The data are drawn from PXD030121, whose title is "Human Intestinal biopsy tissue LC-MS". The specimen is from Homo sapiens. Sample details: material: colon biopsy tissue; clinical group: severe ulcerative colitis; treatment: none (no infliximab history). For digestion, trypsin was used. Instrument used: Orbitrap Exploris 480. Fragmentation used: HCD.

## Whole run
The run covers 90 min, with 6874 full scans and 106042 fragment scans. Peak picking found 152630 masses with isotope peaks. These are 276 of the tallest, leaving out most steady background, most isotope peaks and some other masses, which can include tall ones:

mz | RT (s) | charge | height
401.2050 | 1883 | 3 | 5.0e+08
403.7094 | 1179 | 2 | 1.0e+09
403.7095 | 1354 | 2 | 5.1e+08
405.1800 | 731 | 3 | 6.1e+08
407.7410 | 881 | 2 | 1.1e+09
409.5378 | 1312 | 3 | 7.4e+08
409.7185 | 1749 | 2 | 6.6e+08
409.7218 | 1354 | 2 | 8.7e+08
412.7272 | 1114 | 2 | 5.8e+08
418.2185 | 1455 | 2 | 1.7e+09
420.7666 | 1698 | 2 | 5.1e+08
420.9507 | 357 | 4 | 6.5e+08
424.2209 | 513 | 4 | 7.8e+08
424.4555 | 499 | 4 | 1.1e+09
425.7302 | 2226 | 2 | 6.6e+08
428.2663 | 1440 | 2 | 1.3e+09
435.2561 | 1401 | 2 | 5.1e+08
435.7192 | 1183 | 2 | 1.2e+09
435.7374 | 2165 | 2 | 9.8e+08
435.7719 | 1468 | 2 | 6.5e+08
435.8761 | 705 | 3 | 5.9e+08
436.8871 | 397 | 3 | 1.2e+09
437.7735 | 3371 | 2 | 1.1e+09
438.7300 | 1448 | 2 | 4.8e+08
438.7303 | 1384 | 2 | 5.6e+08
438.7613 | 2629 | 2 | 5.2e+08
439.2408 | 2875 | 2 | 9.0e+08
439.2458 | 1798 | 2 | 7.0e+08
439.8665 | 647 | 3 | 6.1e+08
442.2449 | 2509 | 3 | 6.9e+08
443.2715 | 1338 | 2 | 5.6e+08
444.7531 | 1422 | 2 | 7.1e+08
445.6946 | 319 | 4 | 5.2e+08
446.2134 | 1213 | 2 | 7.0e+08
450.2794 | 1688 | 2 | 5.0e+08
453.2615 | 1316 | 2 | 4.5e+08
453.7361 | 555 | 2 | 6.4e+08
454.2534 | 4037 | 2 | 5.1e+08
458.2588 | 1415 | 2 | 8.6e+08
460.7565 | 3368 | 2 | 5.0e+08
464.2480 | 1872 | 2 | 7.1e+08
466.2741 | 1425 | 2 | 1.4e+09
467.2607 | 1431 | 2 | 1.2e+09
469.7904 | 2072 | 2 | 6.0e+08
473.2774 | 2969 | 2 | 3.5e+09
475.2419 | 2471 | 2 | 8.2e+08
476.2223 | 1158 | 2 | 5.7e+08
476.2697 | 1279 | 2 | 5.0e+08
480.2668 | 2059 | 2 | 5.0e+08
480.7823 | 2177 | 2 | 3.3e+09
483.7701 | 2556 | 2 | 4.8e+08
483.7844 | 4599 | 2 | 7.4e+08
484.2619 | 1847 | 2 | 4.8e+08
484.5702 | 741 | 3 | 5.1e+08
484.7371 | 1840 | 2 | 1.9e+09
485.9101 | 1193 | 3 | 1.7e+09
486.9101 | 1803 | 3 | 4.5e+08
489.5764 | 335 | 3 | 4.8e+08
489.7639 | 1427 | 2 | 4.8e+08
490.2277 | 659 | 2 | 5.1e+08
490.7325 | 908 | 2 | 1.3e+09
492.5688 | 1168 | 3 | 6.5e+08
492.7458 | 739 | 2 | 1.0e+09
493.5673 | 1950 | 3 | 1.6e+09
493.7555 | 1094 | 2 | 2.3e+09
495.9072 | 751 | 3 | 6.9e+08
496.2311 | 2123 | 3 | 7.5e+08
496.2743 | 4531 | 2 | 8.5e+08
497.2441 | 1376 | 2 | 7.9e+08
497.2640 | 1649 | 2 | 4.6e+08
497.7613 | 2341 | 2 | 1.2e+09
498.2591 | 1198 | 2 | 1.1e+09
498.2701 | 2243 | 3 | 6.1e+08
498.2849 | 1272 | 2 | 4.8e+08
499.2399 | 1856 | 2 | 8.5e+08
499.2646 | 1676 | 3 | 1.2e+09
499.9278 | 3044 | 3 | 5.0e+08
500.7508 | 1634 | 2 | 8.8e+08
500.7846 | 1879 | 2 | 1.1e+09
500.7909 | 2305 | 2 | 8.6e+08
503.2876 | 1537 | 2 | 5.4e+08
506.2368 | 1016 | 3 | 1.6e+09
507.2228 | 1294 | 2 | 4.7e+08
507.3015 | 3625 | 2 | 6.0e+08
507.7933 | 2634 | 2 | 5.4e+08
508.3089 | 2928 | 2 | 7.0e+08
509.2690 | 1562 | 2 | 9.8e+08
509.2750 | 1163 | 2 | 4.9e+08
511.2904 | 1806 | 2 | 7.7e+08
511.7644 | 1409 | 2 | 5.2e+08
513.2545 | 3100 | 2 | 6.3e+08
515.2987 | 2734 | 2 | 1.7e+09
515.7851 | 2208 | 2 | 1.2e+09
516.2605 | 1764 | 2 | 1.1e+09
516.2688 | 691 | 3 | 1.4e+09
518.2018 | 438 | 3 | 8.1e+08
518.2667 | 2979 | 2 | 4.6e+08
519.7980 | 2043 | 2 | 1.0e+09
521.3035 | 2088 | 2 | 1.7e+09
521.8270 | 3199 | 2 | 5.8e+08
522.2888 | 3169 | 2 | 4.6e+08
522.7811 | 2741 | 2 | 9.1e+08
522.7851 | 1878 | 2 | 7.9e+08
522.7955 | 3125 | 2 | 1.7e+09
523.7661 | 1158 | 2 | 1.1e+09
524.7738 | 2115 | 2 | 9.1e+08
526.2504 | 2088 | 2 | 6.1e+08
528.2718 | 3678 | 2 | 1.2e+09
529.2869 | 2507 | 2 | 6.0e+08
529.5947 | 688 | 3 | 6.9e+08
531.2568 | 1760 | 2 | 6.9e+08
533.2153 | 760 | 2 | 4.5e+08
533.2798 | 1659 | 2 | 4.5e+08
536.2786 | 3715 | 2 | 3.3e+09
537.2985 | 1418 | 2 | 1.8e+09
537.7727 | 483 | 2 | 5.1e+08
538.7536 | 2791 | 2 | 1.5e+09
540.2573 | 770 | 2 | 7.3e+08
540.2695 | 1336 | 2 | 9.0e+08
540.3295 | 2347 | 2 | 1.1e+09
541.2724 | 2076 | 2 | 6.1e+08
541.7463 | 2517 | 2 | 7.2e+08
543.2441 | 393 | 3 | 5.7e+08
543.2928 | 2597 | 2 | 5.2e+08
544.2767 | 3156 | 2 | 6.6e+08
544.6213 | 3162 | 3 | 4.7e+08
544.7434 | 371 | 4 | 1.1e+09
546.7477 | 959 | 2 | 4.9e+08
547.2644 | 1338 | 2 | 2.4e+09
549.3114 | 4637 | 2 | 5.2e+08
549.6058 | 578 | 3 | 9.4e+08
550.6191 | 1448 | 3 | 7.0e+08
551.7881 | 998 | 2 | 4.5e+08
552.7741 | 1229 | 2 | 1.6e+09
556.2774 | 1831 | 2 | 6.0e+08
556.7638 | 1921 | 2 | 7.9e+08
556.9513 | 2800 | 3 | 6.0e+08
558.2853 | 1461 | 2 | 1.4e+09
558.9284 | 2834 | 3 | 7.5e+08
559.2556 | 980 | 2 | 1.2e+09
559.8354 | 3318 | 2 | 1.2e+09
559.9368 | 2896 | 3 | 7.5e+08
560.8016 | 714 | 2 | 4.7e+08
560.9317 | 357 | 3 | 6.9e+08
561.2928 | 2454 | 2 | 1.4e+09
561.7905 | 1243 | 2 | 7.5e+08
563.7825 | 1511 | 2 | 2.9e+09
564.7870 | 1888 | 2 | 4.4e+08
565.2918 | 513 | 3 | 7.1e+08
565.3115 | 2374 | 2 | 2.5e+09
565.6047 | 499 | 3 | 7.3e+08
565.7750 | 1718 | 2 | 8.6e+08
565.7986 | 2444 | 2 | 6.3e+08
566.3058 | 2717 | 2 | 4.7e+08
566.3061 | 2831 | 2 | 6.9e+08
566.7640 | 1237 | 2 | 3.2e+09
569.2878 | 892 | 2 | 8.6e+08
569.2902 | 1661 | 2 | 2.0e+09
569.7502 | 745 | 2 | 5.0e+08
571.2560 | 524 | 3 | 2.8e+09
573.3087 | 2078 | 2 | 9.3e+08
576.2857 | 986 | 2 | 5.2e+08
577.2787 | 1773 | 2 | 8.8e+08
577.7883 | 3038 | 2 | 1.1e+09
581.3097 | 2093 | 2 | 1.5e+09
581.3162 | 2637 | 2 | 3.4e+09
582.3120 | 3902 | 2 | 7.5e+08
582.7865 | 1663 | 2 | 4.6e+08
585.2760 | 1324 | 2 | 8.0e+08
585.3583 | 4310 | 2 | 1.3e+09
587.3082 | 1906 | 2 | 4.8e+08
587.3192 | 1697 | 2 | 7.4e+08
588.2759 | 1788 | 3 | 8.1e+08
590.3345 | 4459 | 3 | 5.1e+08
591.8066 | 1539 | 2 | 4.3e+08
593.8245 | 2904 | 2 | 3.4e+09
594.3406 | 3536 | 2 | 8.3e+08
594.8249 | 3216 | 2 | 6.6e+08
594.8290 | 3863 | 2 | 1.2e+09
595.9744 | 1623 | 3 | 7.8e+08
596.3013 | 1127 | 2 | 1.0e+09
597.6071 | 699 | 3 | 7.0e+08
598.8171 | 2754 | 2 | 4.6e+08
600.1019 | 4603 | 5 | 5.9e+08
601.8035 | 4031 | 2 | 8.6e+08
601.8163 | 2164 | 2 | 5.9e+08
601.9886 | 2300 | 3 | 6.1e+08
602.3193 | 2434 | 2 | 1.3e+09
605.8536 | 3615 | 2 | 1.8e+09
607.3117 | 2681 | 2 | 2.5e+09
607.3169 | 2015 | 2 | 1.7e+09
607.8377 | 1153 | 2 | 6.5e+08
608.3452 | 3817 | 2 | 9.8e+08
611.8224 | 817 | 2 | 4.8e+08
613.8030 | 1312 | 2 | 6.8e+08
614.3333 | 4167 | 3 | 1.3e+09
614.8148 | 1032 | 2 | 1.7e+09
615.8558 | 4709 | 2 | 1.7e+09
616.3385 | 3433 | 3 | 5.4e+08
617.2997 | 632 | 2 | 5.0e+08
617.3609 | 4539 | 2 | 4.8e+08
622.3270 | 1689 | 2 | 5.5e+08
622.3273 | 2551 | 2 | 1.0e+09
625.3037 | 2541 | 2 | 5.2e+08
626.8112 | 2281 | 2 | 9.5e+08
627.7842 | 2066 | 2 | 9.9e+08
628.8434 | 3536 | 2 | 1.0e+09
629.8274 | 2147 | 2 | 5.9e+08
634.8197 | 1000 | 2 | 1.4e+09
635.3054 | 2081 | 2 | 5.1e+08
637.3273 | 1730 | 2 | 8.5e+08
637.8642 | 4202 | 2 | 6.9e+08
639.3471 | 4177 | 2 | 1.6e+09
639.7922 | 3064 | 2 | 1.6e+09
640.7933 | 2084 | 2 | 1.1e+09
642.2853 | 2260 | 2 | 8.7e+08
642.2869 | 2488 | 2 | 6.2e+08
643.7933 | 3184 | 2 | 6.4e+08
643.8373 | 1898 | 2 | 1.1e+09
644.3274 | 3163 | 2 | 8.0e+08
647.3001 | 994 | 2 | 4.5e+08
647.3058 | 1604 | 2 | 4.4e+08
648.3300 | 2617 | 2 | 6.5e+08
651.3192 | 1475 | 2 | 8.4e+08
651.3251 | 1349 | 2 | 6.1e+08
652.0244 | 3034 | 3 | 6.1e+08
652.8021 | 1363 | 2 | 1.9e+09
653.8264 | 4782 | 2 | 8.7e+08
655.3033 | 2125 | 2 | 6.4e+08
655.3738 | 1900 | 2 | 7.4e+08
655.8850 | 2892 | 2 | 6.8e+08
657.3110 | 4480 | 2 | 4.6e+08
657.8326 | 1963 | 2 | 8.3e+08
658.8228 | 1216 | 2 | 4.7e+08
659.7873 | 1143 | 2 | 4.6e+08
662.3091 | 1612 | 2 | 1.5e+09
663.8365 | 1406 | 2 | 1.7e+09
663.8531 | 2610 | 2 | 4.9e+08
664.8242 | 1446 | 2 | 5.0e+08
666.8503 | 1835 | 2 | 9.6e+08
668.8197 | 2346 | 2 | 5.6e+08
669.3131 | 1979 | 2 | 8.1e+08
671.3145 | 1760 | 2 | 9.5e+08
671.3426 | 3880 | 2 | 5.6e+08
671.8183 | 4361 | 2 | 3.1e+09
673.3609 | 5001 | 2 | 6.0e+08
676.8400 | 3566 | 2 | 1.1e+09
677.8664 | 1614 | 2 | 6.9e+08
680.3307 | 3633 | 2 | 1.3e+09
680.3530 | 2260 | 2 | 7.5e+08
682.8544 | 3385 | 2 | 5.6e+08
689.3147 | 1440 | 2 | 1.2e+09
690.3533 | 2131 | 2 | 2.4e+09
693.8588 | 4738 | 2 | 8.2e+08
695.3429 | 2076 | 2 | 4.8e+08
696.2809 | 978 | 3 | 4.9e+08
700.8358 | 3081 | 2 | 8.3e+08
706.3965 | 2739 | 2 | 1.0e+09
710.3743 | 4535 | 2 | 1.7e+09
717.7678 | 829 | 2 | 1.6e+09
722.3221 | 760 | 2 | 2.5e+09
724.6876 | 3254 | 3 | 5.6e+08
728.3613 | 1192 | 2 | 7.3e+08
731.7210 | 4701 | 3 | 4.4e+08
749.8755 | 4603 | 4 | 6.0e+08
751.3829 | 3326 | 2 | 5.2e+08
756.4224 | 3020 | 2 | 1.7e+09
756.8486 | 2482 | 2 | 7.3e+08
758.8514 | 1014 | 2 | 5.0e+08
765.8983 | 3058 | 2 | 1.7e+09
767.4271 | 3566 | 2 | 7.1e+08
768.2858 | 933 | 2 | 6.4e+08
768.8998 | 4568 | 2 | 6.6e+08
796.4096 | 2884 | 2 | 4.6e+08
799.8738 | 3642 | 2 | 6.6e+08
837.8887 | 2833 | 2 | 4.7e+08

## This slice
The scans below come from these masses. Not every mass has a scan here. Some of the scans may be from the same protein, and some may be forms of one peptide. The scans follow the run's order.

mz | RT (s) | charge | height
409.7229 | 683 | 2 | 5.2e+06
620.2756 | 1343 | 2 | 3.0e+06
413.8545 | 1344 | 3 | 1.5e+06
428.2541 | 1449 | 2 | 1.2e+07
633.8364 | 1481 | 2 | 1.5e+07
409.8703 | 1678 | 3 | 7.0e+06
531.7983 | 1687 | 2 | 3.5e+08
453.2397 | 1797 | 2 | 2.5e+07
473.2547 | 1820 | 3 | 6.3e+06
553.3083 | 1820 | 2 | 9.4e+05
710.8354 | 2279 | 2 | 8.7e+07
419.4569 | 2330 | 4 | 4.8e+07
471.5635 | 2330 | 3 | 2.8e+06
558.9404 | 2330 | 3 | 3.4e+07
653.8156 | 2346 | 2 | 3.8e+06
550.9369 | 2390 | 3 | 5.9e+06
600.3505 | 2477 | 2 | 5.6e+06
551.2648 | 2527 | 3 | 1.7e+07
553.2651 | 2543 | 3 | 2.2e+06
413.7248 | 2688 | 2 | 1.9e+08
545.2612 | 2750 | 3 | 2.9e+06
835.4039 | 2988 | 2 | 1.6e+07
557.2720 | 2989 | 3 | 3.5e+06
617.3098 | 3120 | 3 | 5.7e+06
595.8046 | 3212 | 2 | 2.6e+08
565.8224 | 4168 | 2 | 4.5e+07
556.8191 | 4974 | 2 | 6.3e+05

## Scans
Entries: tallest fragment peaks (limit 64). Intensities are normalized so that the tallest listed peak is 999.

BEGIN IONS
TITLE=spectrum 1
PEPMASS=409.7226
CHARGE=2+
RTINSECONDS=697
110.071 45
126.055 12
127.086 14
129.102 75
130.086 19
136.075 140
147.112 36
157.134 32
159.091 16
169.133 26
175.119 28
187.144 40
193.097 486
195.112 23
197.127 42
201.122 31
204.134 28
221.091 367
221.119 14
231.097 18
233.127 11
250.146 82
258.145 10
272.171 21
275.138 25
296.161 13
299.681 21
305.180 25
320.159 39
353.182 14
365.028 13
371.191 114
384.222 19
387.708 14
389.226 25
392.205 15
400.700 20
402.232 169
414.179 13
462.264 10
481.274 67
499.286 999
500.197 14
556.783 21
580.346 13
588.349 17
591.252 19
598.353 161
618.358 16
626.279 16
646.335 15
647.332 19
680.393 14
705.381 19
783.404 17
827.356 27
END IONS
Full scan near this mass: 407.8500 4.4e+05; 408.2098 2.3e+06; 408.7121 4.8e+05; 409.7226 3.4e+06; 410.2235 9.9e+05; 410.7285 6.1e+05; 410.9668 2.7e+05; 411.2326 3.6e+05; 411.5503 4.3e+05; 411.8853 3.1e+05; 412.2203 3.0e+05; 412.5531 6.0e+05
Match: GYVPPTGK, probability 99%
Protein: Galectin-4 (LGALS4, P56470)
Fragment ions: y5 499.286, a2 193.097, b2 221.091, y4 402.232, y6 598.353, Imm-Y 136.075, y5^2+ 250.146, y1-H2O 129.102, y5-H2O 481.274, internal-VP 197.127, b3 320.159, y1 147.112, y2 204.134, internal-VP-CO 169.133, y3 305.180, internal-PP 195.112, y6^2+ 299.681, y1-NH3 130.086, y4-H2O 384.222, internal-PPTG 353.182, y6-H2O 580.346, internal-PPT 296.161

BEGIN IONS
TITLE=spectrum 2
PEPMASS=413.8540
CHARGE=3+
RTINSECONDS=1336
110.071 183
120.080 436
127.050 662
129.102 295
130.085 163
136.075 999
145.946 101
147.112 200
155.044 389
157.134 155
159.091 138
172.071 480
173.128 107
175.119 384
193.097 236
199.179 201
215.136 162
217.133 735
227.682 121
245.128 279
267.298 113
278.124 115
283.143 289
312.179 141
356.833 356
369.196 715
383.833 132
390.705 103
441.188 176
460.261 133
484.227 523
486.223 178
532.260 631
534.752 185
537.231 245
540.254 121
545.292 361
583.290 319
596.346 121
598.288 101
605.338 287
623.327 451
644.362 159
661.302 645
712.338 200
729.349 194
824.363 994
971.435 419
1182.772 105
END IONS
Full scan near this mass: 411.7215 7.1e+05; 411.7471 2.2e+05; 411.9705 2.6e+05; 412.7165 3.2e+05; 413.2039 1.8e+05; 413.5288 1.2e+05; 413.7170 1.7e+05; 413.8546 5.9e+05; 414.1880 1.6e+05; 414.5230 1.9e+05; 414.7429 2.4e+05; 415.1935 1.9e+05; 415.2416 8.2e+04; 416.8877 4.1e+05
Match: GNPFYEYGHR, probability 99%
Protein: Galectin-4 (LGALS4, P56470)
Fragment ions: Imm-Y 136.075, y6 824.363, internal-PF-CO 217.133, y3 369.196, y5 661.302, y4 532.260, b2 172.071, Imm-F 120.080, y7 971.435, b2-NH3 155.044, y1 175.119, y8^3+ 356.833, internal-PF 245.128, internal-PFYE 537.231, y8^2+ 534.752, Imm-H 110.071, y7^2+ 486.223, y2 312.179

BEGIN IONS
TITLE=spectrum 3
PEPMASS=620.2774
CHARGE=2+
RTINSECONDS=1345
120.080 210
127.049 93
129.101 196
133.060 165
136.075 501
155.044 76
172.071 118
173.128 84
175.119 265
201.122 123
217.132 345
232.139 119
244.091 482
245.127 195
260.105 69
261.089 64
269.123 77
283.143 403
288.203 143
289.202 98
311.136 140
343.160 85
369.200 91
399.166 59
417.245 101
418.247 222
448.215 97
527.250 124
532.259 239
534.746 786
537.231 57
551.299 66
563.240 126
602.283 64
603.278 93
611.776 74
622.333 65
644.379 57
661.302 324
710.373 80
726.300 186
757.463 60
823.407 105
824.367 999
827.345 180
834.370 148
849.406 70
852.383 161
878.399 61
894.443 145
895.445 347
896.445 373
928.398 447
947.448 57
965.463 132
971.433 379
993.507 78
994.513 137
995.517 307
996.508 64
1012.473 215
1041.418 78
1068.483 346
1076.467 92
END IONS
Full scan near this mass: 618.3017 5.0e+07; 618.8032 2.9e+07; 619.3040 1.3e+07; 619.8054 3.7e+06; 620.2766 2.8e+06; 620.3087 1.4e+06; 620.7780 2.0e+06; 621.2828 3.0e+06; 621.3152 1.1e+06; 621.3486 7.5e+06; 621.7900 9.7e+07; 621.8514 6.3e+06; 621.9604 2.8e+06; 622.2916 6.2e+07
The same neutral mass as scan 2, at another charge and at about the same time. Recurring here: that scan's b2, y1, y3, y4, y5, y6, y7 and y8^2+.
Match: GNPFYEYGHR, probability 99%
Protein: Galectin-4 (LGALS4, P56470)
Fragment ions: y6 824.367, y8^2+ 534.746, Imm-Y 136.075, internal-FY-CO 283.143, y7 971.433, y8 1068.483, internal-PF-CO 217.132, y5 661.302, y1 175.119, y4 532.259, Imm-F 120.080, internal-PF 245.127, internal-FY 311.136, b2 172.071, y3 369.200, b3 269.123, b2-NH3 155.044, b4-NH3 399.166, internal-PFYE 537.231

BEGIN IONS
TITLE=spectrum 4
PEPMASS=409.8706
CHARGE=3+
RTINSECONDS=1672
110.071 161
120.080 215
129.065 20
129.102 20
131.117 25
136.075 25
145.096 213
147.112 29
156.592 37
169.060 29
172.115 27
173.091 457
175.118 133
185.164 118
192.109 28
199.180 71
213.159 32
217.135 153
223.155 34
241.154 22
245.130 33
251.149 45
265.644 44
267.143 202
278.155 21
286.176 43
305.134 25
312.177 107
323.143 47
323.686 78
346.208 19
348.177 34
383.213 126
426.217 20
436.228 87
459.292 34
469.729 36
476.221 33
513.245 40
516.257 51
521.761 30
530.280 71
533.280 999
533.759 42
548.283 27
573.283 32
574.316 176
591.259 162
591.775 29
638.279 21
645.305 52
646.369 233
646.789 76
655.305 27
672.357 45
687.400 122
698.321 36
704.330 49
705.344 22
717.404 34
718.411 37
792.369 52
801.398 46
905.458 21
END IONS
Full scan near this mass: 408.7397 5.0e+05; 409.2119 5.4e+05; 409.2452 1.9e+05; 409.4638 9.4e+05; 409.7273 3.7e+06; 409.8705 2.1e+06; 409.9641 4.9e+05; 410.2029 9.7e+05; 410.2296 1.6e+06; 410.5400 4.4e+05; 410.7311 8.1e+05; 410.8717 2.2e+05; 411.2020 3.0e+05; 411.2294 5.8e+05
Match: GQHLFDFAHR, probability 99%
Protein: Galectin-4 (LGALS4, P56470)
Fragment ions: Imm-F 120.080, Imm-H 110.071, y1 175.118, y3 383.213, y2 312.177, b4 436.228, y4 530.280, y6 792.369, y5 645.305, b3 323.143, y4^2+ 265.644, y8-NH3^2+ 513.245, y2^2+ 156.592, b6 698.321, y8^3+ 348.177, y8^2+ 521.761, b2-NH3 169.060, y3^2+ 192.109, b3-H2O 305.134, y7 905.458

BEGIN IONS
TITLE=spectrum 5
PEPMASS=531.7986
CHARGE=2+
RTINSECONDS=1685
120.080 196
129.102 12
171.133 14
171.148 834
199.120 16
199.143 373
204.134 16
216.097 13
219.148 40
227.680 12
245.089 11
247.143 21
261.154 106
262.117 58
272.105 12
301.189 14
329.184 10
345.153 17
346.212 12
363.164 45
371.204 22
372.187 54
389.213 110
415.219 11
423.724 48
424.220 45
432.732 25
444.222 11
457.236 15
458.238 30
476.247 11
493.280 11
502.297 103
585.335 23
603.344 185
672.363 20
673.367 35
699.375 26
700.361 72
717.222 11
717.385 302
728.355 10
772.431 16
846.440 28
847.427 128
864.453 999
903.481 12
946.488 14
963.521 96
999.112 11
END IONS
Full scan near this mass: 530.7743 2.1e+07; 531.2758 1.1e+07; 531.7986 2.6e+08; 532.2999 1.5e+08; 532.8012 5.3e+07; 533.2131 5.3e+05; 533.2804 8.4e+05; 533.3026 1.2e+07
Match: VVFNTLQGGK, probability 99%
Protein: Galectin-4 (LGALS4, P56470)
Fragment ions: y8 864.453, a2 171.148, b2 199.143, y7 717.385, Imm-F 120.080, y6 603.344, y8-NH3 847.427, y4 389.213, y3 261.154, y5 502.297, y9 963.521, y7-NH3 700.361, internal-FN 262.117, y4-NH3 372.187, y8-H2O^2+ 423.724, internal-FNT 363.164, y8-NH3^2+ 424.220, internal-VF-CO 219.148, y8-H2O 846.440, y7-H2O 699.375, y8^2+ 432.732, y6-H2O 585.335, y4-H2O 371.204, internal-VF 247.143, internal-FNT-H2O 345.153, y2 204.134, internal-NTLQ 457.236, y9-NH3 946.488, internal-NT 216.097, y1-H2O 129.102, b3 346.212, internal-FNTL 476.247

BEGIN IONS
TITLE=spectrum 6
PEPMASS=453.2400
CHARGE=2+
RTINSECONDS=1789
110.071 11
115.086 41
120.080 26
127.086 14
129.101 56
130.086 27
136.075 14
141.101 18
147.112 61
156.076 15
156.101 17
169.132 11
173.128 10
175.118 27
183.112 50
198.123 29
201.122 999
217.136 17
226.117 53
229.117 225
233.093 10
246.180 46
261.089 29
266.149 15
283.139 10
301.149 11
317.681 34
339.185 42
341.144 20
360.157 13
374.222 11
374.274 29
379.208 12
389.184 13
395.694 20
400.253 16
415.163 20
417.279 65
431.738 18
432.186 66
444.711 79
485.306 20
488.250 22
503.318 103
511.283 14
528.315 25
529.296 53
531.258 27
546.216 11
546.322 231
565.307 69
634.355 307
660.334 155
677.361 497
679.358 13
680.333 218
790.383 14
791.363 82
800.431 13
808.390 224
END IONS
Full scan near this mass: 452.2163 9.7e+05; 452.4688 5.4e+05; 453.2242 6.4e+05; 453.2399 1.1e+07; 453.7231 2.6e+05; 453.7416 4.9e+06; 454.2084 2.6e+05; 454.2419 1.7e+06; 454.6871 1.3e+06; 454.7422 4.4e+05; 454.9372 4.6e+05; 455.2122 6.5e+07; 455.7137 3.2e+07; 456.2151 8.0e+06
Match: DLMEK[Carbamyl]VK, probability 90%
Protein: Apolipoprotein A-II (APOA2, P02652)
Fragment ions: a2 201.122, y5 677.361, y4 546.322, b2 229.117, y5-NH3 660.334, internal-MEK[Carbamyl] 432.186, y3 417.279, y1 147.112, y1-H2O 129.101, y4-NH3 529.296, y2 246.180, y5^2+ 339.185, internal-ME 261.089, y1-NH3 130.086, internal-MEK[Carbamyl]V 531.258, y4-H2O 528.315, y3-NH3 400.253, b3 360.157, internal-EK[Carbamyl] 301.149, internal-ME-CO 233.093, internal-EK[Carbamyl]-H2O 283.139

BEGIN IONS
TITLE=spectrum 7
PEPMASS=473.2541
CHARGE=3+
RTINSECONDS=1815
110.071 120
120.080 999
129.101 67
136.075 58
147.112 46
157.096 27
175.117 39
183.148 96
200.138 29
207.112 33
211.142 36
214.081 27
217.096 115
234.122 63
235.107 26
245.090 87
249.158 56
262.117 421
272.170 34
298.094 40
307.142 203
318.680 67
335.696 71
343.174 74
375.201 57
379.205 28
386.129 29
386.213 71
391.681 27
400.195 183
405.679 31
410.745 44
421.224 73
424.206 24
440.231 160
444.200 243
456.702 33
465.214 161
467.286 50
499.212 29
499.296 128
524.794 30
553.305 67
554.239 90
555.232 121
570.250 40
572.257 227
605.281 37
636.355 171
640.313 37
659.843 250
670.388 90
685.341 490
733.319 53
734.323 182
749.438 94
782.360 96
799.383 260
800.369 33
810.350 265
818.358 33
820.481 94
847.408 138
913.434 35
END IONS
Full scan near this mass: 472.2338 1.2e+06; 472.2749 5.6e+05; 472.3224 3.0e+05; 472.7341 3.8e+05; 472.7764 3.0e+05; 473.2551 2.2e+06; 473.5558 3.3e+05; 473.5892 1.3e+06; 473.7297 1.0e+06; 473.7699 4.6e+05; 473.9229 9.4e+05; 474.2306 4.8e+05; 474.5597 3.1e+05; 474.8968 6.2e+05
Match: VGS[Dehydrated]SGDIALHINPR, probability 45% / VGSS[Dehydrated]GDIALHINPR, probability 45%
Too few site-determining ions to place the modification firmly.
Protein: Galectin-4 (LGALS4, P56470)
Fragment ions for the first candidate: y13^2+ 659.843, y5 636.355, y13^3+ 440.231, y4 499.296, Imm-H 110.071, y6 749.438, y7 820.481, y12^3+ 421.224, y3 386.213, a2 129.101, y10^2+ 553.305, y5^2+ 318.680, y8^2+ 467.286, y7^2+ 410.745, y1 175.117, y2 272.170, y9^2+ 524.794, b2 157.096

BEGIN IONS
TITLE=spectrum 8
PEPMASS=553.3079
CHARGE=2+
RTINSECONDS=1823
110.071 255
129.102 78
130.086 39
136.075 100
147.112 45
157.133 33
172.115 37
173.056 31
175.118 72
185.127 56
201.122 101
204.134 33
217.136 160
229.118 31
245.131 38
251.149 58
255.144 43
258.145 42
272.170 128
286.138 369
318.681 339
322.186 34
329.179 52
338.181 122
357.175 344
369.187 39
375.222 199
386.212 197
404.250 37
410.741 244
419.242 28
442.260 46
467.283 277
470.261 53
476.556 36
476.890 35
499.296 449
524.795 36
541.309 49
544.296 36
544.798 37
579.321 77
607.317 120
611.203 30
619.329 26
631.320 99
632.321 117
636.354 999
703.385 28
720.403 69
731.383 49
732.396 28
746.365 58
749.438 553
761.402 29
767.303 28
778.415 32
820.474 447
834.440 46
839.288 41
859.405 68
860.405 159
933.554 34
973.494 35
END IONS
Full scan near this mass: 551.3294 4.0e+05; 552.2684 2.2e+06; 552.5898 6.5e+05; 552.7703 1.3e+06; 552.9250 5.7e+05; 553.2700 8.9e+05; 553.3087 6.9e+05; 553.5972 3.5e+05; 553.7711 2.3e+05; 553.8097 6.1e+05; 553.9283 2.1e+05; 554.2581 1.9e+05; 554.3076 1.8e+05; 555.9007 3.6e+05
Match: GDIALHINPR, probability 99%
Protein: Galectin-4 (LGALS4, P56470)
Fragment ions: y5 636.354, y6 749.438, y4 499.296, y7 820.474, b3 286.138, b4 357.175, y5^2+ 318.681, y8^2+ 467.283, Imm-H 110.071, y7^2+ 410.741, y6^2+ 375.222, y3 386.212, y2 272.170, b6 607.317, internal-DI-CO 201.122, a6 579.321, y1 175.118, b7 720.403, internal-LH 251.149, internal-IA 185.127, b5 470.261, a4 329.179, b8 834.440, a5 442.260, y2-NH3 255.144, a3 258.145, y3-NH3 369.187, p-NH3^2+ 544.798, y9^2+ 524.795, p-H2O^2+ 544.296, internal-ALH 322.186, y8 933.554, internal-IA-CO 157.133, b2 173.056, internal-DI 229.118, y5-NH3 619.329

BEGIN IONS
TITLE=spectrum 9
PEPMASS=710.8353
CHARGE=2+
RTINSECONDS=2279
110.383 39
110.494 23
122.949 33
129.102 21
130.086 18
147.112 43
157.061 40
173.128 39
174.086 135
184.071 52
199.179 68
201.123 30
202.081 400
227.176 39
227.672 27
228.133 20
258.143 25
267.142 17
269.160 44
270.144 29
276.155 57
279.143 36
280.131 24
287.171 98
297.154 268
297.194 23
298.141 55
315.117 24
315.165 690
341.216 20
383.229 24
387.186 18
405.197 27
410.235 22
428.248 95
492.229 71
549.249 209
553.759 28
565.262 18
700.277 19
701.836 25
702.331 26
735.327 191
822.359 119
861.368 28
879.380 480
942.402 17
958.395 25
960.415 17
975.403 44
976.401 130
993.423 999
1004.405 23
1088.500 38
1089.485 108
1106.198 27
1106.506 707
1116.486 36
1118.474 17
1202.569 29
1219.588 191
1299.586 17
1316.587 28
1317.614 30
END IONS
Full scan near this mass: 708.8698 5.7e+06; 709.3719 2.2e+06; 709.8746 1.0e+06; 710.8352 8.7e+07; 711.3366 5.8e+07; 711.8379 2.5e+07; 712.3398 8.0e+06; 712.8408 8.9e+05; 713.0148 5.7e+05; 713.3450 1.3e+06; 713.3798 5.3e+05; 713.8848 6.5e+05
Match: NSLLNGSWGSEEK, probability 99%
Protein: Galectin-4 (LGALS4, P56470)
Fragment ions: y9 993.423, y10 1106.506, b3 315.165, y8 879.380, b2 202.081, b3-H2O 297.154, y5 549.249, y6 735.327, y11 1219.588, a2 174.086, y9-NH3 976.401, y7 822.359, y10-NH3 1089.485, a3 287.171, b4 428.248, y4 492.229, internal-LL-CO 199.179, y2 276.155, b3-NH3 298.141, b2-H2O 184.071, y9-H2O 975.403, y1 147.112, internal-SL-CO 173.128, internal-LL 227.176, y10-H2O 1088.500, internal-SL 201.123, y11-NH3 1202.569, y8-H2O 861.368, y10^2+ 553.759, y3 405.197, y2-H2O 258.143, p-H2O^2+ 701.836, b4-H2O 410.235, y1-H2O 129.102, internal-LLN 341.216, internal-LN 228.133, y3-H2O 387.186, y1-NH3 130.086

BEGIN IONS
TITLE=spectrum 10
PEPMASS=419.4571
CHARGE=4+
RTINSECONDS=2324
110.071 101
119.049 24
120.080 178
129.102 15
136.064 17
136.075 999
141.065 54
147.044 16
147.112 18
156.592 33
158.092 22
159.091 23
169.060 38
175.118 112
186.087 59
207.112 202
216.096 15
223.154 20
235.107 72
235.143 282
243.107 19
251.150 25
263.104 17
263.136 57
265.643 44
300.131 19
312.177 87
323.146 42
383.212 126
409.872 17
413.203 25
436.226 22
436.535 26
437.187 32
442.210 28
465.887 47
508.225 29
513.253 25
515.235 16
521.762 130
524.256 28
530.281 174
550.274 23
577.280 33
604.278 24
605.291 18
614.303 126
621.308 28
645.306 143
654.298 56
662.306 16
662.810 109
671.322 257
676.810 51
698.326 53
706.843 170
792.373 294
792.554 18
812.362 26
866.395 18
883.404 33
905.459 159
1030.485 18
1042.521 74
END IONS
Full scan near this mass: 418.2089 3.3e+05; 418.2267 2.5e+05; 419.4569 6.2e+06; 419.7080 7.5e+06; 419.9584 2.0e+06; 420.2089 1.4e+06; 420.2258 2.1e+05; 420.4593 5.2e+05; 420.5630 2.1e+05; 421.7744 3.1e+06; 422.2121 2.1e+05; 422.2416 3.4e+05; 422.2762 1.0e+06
Relative to scan 4, the neutral mass is about 447.21 Da heavier. The peaks in common include scan 4's y2^2+, y3, y4, y4^2+, y5, y6, y7 and y8^2+.
Match: VYANGQHLFDFAHR, probability 99%
Protein: Galectin-4 (LGALS4, P56470)
Fragment ions: Imm-Y 136.075, y6 792.373, a2 235.143, y11^2+ 671.322, internal-YA-CO 207.112, Imm-F 120.080, y4 530.281, y12^2+ 706.843, y7 905.459, y5 645.306, y8^2+ 521.762, y10^2+ 614.303, y3 383.212, y1 175.118, y11-NH3^2+ 662.810, Imm-H 110.071, y2 312.177, y8 1042.521, internal-YA 235.107, internal-AN 186.087, b2 263.136, y12-NH3^2+ 698.326, y4^2+ 265.643, internal-GQH 323.146, y2^2+ 156.592, y9-NH3^2+ 577.280, internal-NGQH 437.187, internal-HL 251.150, y4-NH3 513.253, y1-NH3 158.092, internal-GQHL 436.226, internal-HL-CO 223.154, internal-ANG 243.107, internal-NGQ 300.131, y10-H2O^2+ 605.291, y10^3+ 409.872

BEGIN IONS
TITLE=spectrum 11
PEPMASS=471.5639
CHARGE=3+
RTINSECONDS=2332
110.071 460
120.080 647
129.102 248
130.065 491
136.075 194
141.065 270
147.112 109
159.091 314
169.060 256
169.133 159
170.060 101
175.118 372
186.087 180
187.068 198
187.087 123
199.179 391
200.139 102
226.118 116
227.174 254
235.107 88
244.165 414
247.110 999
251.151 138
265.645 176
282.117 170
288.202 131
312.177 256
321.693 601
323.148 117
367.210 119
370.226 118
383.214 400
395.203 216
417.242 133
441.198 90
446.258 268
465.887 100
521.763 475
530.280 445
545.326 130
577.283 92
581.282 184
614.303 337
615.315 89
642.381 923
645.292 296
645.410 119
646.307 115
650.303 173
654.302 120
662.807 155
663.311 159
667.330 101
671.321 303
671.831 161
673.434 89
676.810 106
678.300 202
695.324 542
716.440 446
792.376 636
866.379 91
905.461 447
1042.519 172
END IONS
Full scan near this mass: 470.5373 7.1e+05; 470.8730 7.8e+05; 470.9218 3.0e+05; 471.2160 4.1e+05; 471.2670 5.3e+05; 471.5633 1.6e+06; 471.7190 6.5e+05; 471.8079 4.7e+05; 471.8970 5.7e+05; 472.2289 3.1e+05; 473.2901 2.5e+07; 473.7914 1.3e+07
Against scan 4, the neutral mass is about 185.08 Da heavier. Recurring here: that scan's y1, y2, y3, y4, y4^2+, y6, y7 and y8^2+.
Match: ANGQHLFDFAHR, probability 99%
Protein: Galectin-4 (LGALS4, P56470)
Fragment ions: Imm-F 120.080, y6 792.376, y8^2+ 521.763, Imm-H 110.071, y7 905.461, y4 530.280, y3 383.214, y1 175.118, y10^2+ 614.303, y11^2+ 671.321, b2-NH3 169.060, y2 312.177, b2 186.087, y4^2+ 265.645, y8 1042.519, y11-NH3^2+ isotope 663.311, y11-NH3^2+ 662.807, internal-GQH 323.148, p-NH3^3+ 465.887, y9-NH3^2+ 577.283, b8-NH3 866.379

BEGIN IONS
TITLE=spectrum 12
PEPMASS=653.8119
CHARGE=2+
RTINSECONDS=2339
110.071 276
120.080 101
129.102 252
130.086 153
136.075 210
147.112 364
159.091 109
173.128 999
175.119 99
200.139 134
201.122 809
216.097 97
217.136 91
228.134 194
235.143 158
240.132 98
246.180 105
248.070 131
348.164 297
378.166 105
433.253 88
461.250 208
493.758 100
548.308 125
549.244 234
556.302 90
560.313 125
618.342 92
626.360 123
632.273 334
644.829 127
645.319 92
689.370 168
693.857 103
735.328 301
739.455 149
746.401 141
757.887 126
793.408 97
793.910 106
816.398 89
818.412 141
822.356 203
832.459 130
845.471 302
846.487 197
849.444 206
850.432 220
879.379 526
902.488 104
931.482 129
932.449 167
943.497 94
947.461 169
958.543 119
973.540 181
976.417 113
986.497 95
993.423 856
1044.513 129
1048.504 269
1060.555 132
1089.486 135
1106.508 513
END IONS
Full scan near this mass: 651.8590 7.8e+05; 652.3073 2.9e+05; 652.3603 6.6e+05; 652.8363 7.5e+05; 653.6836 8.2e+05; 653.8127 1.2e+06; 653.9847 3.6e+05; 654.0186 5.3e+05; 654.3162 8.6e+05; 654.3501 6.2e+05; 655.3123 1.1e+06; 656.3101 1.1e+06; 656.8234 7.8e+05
Compared with scan 9, the neutral mass is about 114.05 Da lighter. The peaks in common include scan 9's y1, y5, y6, y7, y8, y9 and y10. Shifted by that mass: that scan's b3 to 201.122 (b2 here).
Match: SLLNGSWGSEEK, probability 99%
Protein: Galectin-4 (LGALS4, P56470)
Fragment ions: a2 173.128, y9 993.423, b2 201.122, y8 879.379, y10 1106.508, y1 147.112, y6 735.328, y1-H2O 129.102, y5 549.244, y7 822.356, internal-LN 228.134, y1-NH3 130.086, y10-NH3 1089.486, internal-LN-CO 200.139, Imm-W 159.091

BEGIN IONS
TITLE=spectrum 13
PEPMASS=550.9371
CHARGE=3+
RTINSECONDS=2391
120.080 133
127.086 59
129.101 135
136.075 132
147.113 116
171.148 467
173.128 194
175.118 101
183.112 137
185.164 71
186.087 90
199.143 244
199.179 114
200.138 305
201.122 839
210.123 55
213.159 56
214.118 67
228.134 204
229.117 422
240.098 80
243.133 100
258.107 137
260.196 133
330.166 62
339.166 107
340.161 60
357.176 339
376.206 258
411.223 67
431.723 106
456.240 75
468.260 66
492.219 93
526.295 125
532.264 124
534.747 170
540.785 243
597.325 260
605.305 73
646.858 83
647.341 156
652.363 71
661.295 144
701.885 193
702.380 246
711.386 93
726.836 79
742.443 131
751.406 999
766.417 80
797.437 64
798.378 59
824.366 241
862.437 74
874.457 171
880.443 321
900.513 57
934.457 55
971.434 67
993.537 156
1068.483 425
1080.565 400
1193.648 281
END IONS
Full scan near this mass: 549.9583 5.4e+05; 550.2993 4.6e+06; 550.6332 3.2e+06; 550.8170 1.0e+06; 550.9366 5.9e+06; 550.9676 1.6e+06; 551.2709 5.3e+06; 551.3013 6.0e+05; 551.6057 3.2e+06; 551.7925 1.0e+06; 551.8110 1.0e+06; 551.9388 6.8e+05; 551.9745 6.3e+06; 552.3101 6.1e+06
Compared with scan 3, this peptide measures about 411.25 Da heavier. The peaks in common include that scan's y1, y4, y5, y6, y7, y8 and y8^2+.
Match: VVVNGNPFYEYGHR, probability 99%
Protein: Galectin-4 (LGALS4, P56470)
Fragment ions: a2 171.148, y8 1068.483, b2 199.143, y6 824.366, y8^2+ 534.747, y5 661.295, Imm-F 120.080, Imm-Y 136.075, y4 532.264, y1 175.118, y12^2+ 726.836, y7 971.434
Probable co-eluting peptide: VEQVLSLEPQHELK (3+, m/z 550.30): y1 147.113, b2 229.117, y2 260.196, b3 357.176, y4 526.295, y6 751.406, y7 880.443, y8 993.537, y9 1080.565, y10 1193.648

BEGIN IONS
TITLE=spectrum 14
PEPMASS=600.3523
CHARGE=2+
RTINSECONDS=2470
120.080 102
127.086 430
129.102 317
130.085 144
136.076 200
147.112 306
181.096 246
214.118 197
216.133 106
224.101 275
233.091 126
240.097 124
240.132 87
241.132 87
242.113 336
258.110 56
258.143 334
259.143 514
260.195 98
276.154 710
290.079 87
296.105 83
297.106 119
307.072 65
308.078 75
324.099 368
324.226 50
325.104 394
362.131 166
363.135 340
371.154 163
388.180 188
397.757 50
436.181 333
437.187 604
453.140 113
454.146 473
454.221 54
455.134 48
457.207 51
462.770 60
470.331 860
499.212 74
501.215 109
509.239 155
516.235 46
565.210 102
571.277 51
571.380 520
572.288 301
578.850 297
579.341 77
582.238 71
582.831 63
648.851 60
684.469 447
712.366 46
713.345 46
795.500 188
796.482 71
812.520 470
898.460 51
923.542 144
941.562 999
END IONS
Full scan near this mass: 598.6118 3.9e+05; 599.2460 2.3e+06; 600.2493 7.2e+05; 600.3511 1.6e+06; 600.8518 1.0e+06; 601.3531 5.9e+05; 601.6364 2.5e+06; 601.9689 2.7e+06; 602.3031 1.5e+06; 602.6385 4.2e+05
Match: SK[Carbamyl]EQLTPLIK, probability 90%
Protein: Apolipoprotein A-II (APOA2, P02652)
Fragment ions: y8 941.562, y4 470.331, y5 571.380, b2 259.143, y7 812.520, y6 684.469, b2-NH3 242.113, y1-H2O 129.102, y1 147.112, y7-NH3 795.500, b3 388.180, b3-NH3 371.154, y8-H2O 923.542, y1-NH3 130.085, internal-EQ-H2O 240.097, y2 260.195, b2-H2O 241.132, b4-NH3 499.212, y8-NH3^2+ 462.770, internal-EQ 258.110, internal-PLI 324.226, y7-H2O^2+ 397.757, b6-H2O 712.366, b6-NH3 713.345, b4 516.235

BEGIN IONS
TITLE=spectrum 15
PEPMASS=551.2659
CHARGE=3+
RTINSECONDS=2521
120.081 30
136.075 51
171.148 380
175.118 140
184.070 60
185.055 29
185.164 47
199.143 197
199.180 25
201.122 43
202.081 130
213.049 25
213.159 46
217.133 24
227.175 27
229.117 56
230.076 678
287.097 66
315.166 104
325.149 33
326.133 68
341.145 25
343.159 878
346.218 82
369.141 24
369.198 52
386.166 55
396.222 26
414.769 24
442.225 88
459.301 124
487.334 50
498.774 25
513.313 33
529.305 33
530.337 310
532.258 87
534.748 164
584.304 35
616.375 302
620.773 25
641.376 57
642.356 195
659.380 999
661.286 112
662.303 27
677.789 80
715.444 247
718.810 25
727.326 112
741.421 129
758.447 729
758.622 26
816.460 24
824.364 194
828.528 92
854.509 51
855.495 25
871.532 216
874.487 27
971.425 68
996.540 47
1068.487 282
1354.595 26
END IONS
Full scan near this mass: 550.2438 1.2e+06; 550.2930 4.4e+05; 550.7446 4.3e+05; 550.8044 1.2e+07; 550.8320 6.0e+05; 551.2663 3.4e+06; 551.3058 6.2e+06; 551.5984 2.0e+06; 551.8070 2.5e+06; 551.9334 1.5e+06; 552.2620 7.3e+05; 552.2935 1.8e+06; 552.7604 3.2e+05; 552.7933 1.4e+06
Against scan 13, this peptide measures about 0.99 Da heavier. Recurring here: scan 13's b2, y1, y4, y6, y7, y8 and y8^2+. Shifted by that mass, divided by the ion's charge: scan 13's y12^2+ to 727.326.
Match: VVVNGN[Deamidated]PFYEYGHR, probability 55% / VVVN[Deamidated]GNPFYEYGHR, probability 35%
Too few site-determining ions to place the modification firmly.
Protein: Galectin-4 (LGALS4, P56470)
Fragment ions for the first candidate: a2 171.148, y8 1068.487, b2 199.143, y6 824.364, y8^2+ 534.748, y1 175.118, y12^2+ 727.326, y4 532.258, y11^2+ 677.789, y7 971.425, internal-NGN[Deamidated] 287.097, internal-VNGN[Deamidated] 386.166, y3 369.198, Imm-Y 136.075, b6 584.304, Imm-F 120.081, y11 1354.595, y10^2+ 620.773, y12-NH3^2+ 718.810

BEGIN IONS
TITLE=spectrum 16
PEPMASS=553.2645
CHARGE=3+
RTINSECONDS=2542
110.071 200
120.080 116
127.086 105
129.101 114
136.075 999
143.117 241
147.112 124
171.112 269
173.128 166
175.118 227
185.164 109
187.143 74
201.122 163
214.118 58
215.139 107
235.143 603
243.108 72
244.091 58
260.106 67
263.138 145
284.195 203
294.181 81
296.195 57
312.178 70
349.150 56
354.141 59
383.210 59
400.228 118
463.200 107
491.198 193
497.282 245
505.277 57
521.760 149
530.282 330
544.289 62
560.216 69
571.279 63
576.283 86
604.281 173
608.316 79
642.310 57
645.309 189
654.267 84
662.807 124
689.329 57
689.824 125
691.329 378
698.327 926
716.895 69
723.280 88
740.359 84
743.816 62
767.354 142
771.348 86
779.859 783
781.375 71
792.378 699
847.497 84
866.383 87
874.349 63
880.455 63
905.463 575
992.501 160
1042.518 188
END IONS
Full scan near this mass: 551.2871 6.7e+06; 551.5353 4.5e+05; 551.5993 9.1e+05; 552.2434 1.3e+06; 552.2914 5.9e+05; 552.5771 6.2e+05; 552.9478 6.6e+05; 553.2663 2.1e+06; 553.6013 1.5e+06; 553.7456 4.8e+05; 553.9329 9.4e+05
Match: VYAN[Ammonia-loss]GQHLFDFAHR, probability 45% / VYANGQ[Ammonia-loss]HLFDFAHR, probability 30% / another sequence or form, probability 25%
Too few site-determining ions to place the modification firmly.
Protein: Galectin-4 (LGALS4, P56470), if the peptide is right
Fragment ions for the first candidate: Imm-Y 136.075, y12^2+ 698.327, y13^2+ 779.859, y6 792.378, a2 235.143, y7 905.463, y4 530.282, y1 175.118, Imm-H 110.071, y5 645.309, y8 1042.518, y8^2+ 521.760, b2 263.138, y12-NH3^2+ 689.824, y11^2+ 662.807, Imm-F 120.080, y13-NH3^2+ 771.348, y2 312.178, y3 383.210, internal-AN[Ammonia-loss]GQ 354.141, y12-H2O^2+ 689.329

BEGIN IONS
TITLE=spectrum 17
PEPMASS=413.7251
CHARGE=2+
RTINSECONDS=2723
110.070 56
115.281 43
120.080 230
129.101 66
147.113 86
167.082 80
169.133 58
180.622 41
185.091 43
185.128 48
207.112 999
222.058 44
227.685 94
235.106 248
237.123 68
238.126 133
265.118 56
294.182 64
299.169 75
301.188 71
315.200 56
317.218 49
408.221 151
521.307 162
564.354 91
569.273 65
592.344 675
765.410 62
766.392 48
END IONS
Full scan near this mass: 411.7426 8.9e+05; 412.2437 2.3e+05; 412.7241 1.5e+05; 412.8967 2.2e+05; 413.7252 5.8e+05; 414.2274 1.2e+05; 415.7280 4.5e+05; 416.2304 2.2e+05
Match: SFAINFK, probability 99%
Protein: Galectin-4 (LGALS4, P56470)
Fragment ions: a2 207.112, y5 592.344, b2 235.106, Imm-F 120.080, y4 521.307, y3 408.221, y1 147.113, internal-AIN 299.169, y1-H2O 129.101, y2 294.182, internal-AI 185.128

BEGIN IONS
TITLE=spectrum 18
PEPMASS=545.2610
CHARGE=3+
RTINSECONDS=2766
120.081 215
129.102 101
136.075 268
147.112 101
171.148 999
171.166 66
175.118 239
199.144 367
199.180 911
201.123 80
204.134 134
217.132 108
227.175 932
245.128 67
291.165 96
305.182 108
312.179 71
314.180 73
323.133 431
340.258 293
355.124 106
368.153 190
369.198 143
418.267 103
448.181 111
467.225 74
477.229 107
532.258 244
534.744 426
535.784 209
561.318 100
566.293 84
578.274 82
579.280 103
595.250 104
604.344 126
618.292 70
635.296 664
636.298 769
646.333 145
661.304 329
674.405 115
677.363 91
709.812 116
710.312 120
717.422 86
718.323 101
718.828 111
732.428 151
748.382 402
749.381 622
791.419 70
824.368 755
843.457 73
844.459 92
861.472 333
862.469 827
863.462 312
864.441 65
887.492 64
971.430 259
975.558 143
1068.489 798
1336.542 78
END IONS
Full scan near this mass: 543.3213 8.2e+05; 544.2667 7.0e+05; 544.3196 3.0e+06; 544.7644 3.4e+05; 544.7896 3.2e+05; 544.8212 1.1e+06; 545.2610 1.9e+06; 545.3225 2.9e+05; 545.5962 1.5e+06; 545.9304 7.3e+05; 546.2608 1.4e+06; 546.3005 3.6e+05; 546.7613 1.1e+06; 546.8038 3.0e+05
Match: VVVN[Ammonia-loss]GNPFYEYGHR, probability 35% / VVVNGN[Ammonia-loss]PFYEYGHR, probability 35% / another sequence or form, probability 30%
Too few site-determining ions to place the modification firmly.
Protein: Galectin-4 (LGALS4, P56470), if the peptide is right
Fragment ions for the first candidate: a2 171.148, y8 1068.489, y6 824.368, y8^2+ 534.744, b2 199.144, y5 661.304, Imm-Y 136.075, y7 971.430, y4 532.258, y1 175.118, Imm-F 120.081, internal-VN[Ammonia-loss]GN 368.153, y3 369.198, y12-NH3^2+ isotope 710.312, y12-NH3^2+ 709.812, y12^2+ isotope 718.828, y12^2+ 718.323, b6 566.293, y2 312.179

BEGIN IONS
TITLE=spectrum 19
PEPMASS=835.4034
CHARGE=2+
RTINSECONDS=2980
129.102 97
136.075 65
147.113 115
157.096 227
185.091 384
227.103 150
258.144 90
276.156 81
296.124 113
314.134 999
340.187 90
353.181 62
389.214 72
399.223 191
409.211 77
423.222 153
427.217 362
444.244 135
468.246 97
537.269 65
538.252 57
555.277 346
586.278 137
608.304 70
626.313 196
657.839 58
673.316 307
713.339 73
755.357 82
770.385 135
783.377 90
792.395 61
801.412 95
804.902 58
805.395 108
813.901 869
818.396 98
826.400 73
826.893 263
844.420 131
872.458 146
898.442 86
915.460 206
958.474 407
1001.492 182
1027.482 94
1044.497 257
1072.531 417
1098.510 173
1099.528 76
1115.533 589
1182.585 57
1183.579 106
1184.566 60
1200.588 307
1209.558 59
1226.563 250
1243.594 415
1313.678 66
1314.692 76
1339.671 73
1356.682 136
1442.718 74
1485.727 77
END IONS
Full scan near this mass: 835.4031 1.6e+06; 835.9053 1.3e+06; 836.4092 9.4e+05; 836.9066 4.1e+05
Match: SPELQAEAK[Carbamyl]SYFEK, probability 90%
Protein: Apolipoprotein A-II (APOA2, P02652)
Fragment ions: b3 314.134, y9 1115.533, y10 1243.594, b2 185.091, b4 427.217, b5 555.277, y5 673.316, p-NH3^2+ 826.893, y8 1044.497, y10-NH3 1226.563, a2 157.096, y7 915.460, b6 626.313, a4 399.223, y9-NH3 1098.510, y3 423.222, internal-PE 227.103, y4 586.278, y11 1356.682, y6 844.420, y1 147.113, b3-H2O 296.124, y1-H2O 129.102, internal-PELQ 468.246, y8-NH3 1027.482, y13-NH3^2+ 783.377, y2-H2O 258.144, internal-PEL 340.187, y7-NH3 898.442, b7 755.357, y2 276.156, b4-H2O 409.211, y12 1485.727, b8 826.400, y11-NH3 1339.671, b6-H2O 608.304, b5-H2O 537.269, Imm-Y 136.075, b5-NH3 538.252

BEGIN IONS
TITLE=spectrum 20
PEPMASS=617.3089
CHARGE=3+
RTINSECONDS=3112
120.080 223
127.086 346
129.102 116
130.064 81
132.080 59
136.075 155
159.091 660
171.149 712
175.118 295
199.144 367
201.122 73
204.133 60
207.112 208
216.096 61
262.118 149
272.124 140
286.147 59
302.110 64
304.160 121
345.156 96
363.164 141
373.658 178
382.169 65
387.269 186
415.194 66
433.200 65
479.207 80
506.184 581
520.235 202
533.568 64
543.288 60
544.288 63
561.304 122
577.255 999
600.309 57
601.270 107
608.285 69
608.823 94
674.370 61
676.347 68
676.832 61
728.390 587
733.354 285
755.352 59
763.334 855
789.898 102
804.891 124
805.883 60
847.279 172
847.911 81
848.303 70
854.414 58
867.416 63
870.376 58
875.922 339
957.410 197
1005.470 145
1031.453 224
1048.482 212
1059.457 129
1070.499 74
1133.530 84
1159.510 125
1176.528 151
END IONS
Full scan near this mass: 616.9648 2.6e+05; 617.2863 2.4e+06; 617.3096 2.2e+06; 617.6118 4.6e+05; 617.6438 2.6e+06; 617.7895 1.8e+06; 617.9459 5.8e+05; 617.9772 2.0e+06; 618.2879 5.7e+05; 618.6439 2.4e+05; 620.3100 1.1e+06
Against scan 5, this peptide measures about 787.32 Da heavier. Recurring here: scan 5's b2. Shifted by that mass: that scan's y3 to 1048.482 (y9 here), y4 to 1176.528 (y10 here).
Match: VVFNTLQGGK[Carbamyl]WGSEER, probability 90%
Protein: Galectin-4 (LGALS4, P56470)
Fragment ions: y5 577.255, y6 763.334, a2 171.149, Imm-W 159.091, b2 199.144, y15^2+ 875.922, y1 175.118, y9-NH3 1031.453, Imm-F 120.080, y9 1048.482, y4 520.235, y6-NH3^2+ 373.658, y10 1176.528, internal-FN 262.118, internal-FNT 363.164, y10-NH3 1159.510, b5 561.304, y2 304.160, internal-FNT-H2O 345.156, y3-H2O 415.194, y6^2+ 382.169, y3 433.200, y15-NH3^2+ 867.416, b10^2+ 544.288, internal-NT 216.096, b5-H2O 543.288, y2-H2O 286.147

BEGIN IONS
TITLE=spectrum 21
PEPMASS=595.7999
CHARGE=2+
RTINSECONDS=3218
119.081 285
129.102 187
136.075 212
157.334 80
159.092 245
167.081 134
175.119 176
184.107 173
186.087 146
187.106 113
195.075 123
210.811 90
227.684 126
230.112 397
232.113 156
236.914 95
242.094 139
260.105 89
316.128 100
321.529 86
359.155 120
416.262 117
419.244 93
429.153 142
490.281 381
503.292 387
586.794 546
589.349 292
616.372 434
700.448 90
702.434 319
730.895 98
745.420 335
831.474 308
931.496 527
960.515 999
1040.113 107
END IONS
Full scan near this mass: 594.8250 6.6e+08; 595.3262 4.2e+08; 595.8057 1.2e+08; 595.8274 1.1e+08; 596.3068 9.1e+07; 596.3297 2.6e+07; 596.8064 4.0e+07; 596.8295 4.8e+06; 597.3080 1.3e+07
Match: QMWELSAVAR, probability 99%
Protein: Annexin A6 (ANXA6, P08133)
Fragment ions: p-H2O^2+ 586.794, y8 931.496, y6 616.372, y5 503.292, y7 745.420, Imm-W 159.092, y1 175.119, a2 232.113, b3-NH3 429.153, b2-H2O 242.094, y4 416.262, b2 260.105

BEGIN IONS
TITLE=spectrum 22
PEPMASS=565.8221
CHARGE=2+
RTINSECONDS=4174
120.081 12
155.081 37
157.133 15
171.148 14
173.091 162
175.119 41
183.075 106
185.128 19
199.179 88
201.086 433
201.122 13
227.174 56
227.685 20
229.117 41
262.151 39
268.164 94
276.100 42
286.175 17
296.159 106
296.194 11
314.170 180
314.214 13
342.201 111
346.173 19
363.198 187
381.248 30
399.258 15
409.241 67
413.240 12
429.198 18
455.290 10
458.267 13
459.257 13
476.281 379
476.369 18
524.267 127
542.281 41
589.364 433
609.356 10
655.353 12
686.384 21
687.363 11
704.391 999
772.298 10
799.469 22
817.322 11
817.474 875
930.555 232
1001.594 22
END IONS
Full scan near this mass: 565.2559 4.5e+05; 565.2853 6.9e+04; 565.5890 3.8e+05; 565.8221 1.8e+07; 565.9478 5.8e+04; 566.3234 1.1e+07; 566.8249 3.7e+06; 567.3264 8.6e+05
Match: EAILDIITSR, probability 99%
Protein: Annexin A6 (ANXA6, P08133)
Fragment ions: y6 704.391, y7 817.474, b2 201.086, y5 589.364, y4 476.281, y8 930.555, y3 363.198, b3 314.170, a2 173.091, b5-H2O 524.267, internal-ILD 342.201, b3-H2O 296.159, b2-H2O 183.075, internal-IL-CO 199.179, y7^2+ 409.241, internal-IL 227.174, y1 175.119, internal-LD 229.117, b5 542.281, y2 262.151, y7-H2O 799.469, y9 1001.594, y6-H2O 686.384, internal-AI 185.128, y3-NH3 346.173, a3 286.175, internal-AI-CO 157.133, y4-NH3 459.257, y4-H2O 458.267, internal-LD-CO 201.122, internal-AILD 413.240, y6-NH3 687.363

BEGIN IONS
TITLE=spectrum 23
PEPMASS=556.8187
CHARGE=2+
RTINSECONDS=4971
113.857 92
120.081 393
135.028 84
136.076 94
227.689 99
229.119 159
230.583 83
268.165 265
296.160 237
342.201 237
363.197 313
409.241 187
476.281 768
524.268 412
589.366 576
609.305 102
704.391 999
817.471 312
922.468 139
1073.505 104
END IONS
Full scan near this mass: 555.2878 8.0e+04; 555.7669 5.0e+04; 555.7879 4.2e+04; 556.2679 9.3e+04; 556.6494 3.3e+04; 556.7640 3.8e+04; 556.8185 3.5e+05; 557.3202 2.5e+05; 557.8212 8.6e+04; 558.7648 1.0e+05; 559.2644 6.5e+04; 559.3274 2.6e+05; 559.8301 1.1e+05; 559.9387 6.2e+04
Compared with scan 22, the neutral mass is about 18.01 Da lighter. Shared peaks include that scan's y3, y4, y5, y6 and y7. Shifted by that mass: that scan's b3 to 296.160, b5 to 524.268.
Match: [Glu->pyro-Glu]-EAILDIITSR, probability 75% / another sequence or form, probability 25%
Protein: Annexin A6 (ANXA6, P08133), if the peptide is right
Fragment ions: y6 704.391, y4 476.281, y5 589.366, b5 524.268, y3 363.197, y7 817.471, a3 268.165, internal-ILD 342.201, b3 296.160, b4 409.241, internal-LD 229.119

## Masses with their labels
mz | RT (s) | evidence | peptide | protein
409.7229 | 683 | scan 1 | GYVPPTGK | LGALS4
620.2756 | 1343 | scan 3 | GNPFYEYGHR | LGALS4
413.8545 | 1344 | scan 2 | GNPFYEYGHR | LGALS4
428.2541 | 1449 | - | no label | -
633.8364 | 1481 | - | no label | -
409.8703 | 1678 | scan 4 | GQHLFDFAHR | LGALS4
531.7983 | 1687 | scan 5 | VVFNTLQGGK | LGALS4
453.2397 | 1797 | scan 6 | DLMEK[Carbamyl]VK | APOA2
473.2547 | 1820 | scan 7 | VGS[Dehydrated]SGDIALHINPR (site uncertain) | LGALS4
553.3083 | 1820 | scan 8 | GDIALHINPR | LGALS4
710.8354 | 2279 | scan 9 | NSLLNGSWGSEEK | LGALS4
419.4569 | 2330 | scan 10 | VYANGQHLFDFAHR | LGALS4
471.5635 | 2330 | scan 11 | ANGQHLFDFAHR | LGALS4
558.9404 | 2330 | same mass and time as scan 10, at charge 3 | VYANGQHLFDFAHR | LGALS4
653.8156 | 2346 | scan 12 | SLLNGSWGSEEK | LGALS4
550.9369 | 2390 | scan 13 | VVVNGNPFYEYGHR | LGALS4
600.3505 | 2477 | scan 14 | SK[Carbamyl]EQLTPLIK | APOA2
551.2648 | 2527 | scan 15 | VVVNGN[Deamidated]PFYEYGHR (site uncertain) | LGALS4
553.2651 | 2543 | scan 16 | VYAN[Ammonia-loss]GQHLFDFAHR (only a guess) | LGALS4, if the peptide is right
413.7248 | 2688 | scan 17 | SFAINFK | LGALS4
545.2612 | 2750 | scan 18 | VVVN[Ammonia-loss]GNPFYEYGHR (only a guess) | LGALS4, if the peptide is right
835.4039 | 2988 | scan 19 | SPELQAEAK[Carbamyl]SYFEK | APOA2
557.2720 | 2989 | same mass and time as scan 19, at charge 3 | SPELQAEAK[Carbamyl]SYFEK | APOA2
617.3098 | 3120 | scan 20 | VVFNTLQGGK[Carbamyl]WGSEER | LGALS4
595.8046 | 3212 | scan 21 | QMWELSAVAR | ANXA6
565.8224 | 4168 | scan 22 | EAILDIITSR | ANXA6
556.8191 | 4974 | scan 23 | [Glu->pyro-Glu]-EAILDIITSR (uncertain) | ANXA6, if the peptide is right

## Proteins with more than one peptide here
- Scans 1, 2, 3, 4, 5, 7, 8, 9, 10, 11, 12, 13, 15, 17 and 20: 13 peptides of Galectin-4 (LGALS4, P56470). These scans cover residues 74-89, 114-127, 212-240, 249-261 and 287-300 of its 323 residues. Scans 16 and 18 may belong here too.
- Scans 6, 14 and 19: 3 peptides of Apolipoprotein A-II (APOA2, P02652). These scans cover residues 47-77 of its 100 residues.
- Scans 21 and 22: 2 peptides of Annexin A6 (ANXA6, P08133). These scans cover residues 41-50 and 341-350 of its 673 residues. Scan 23 may belong here too.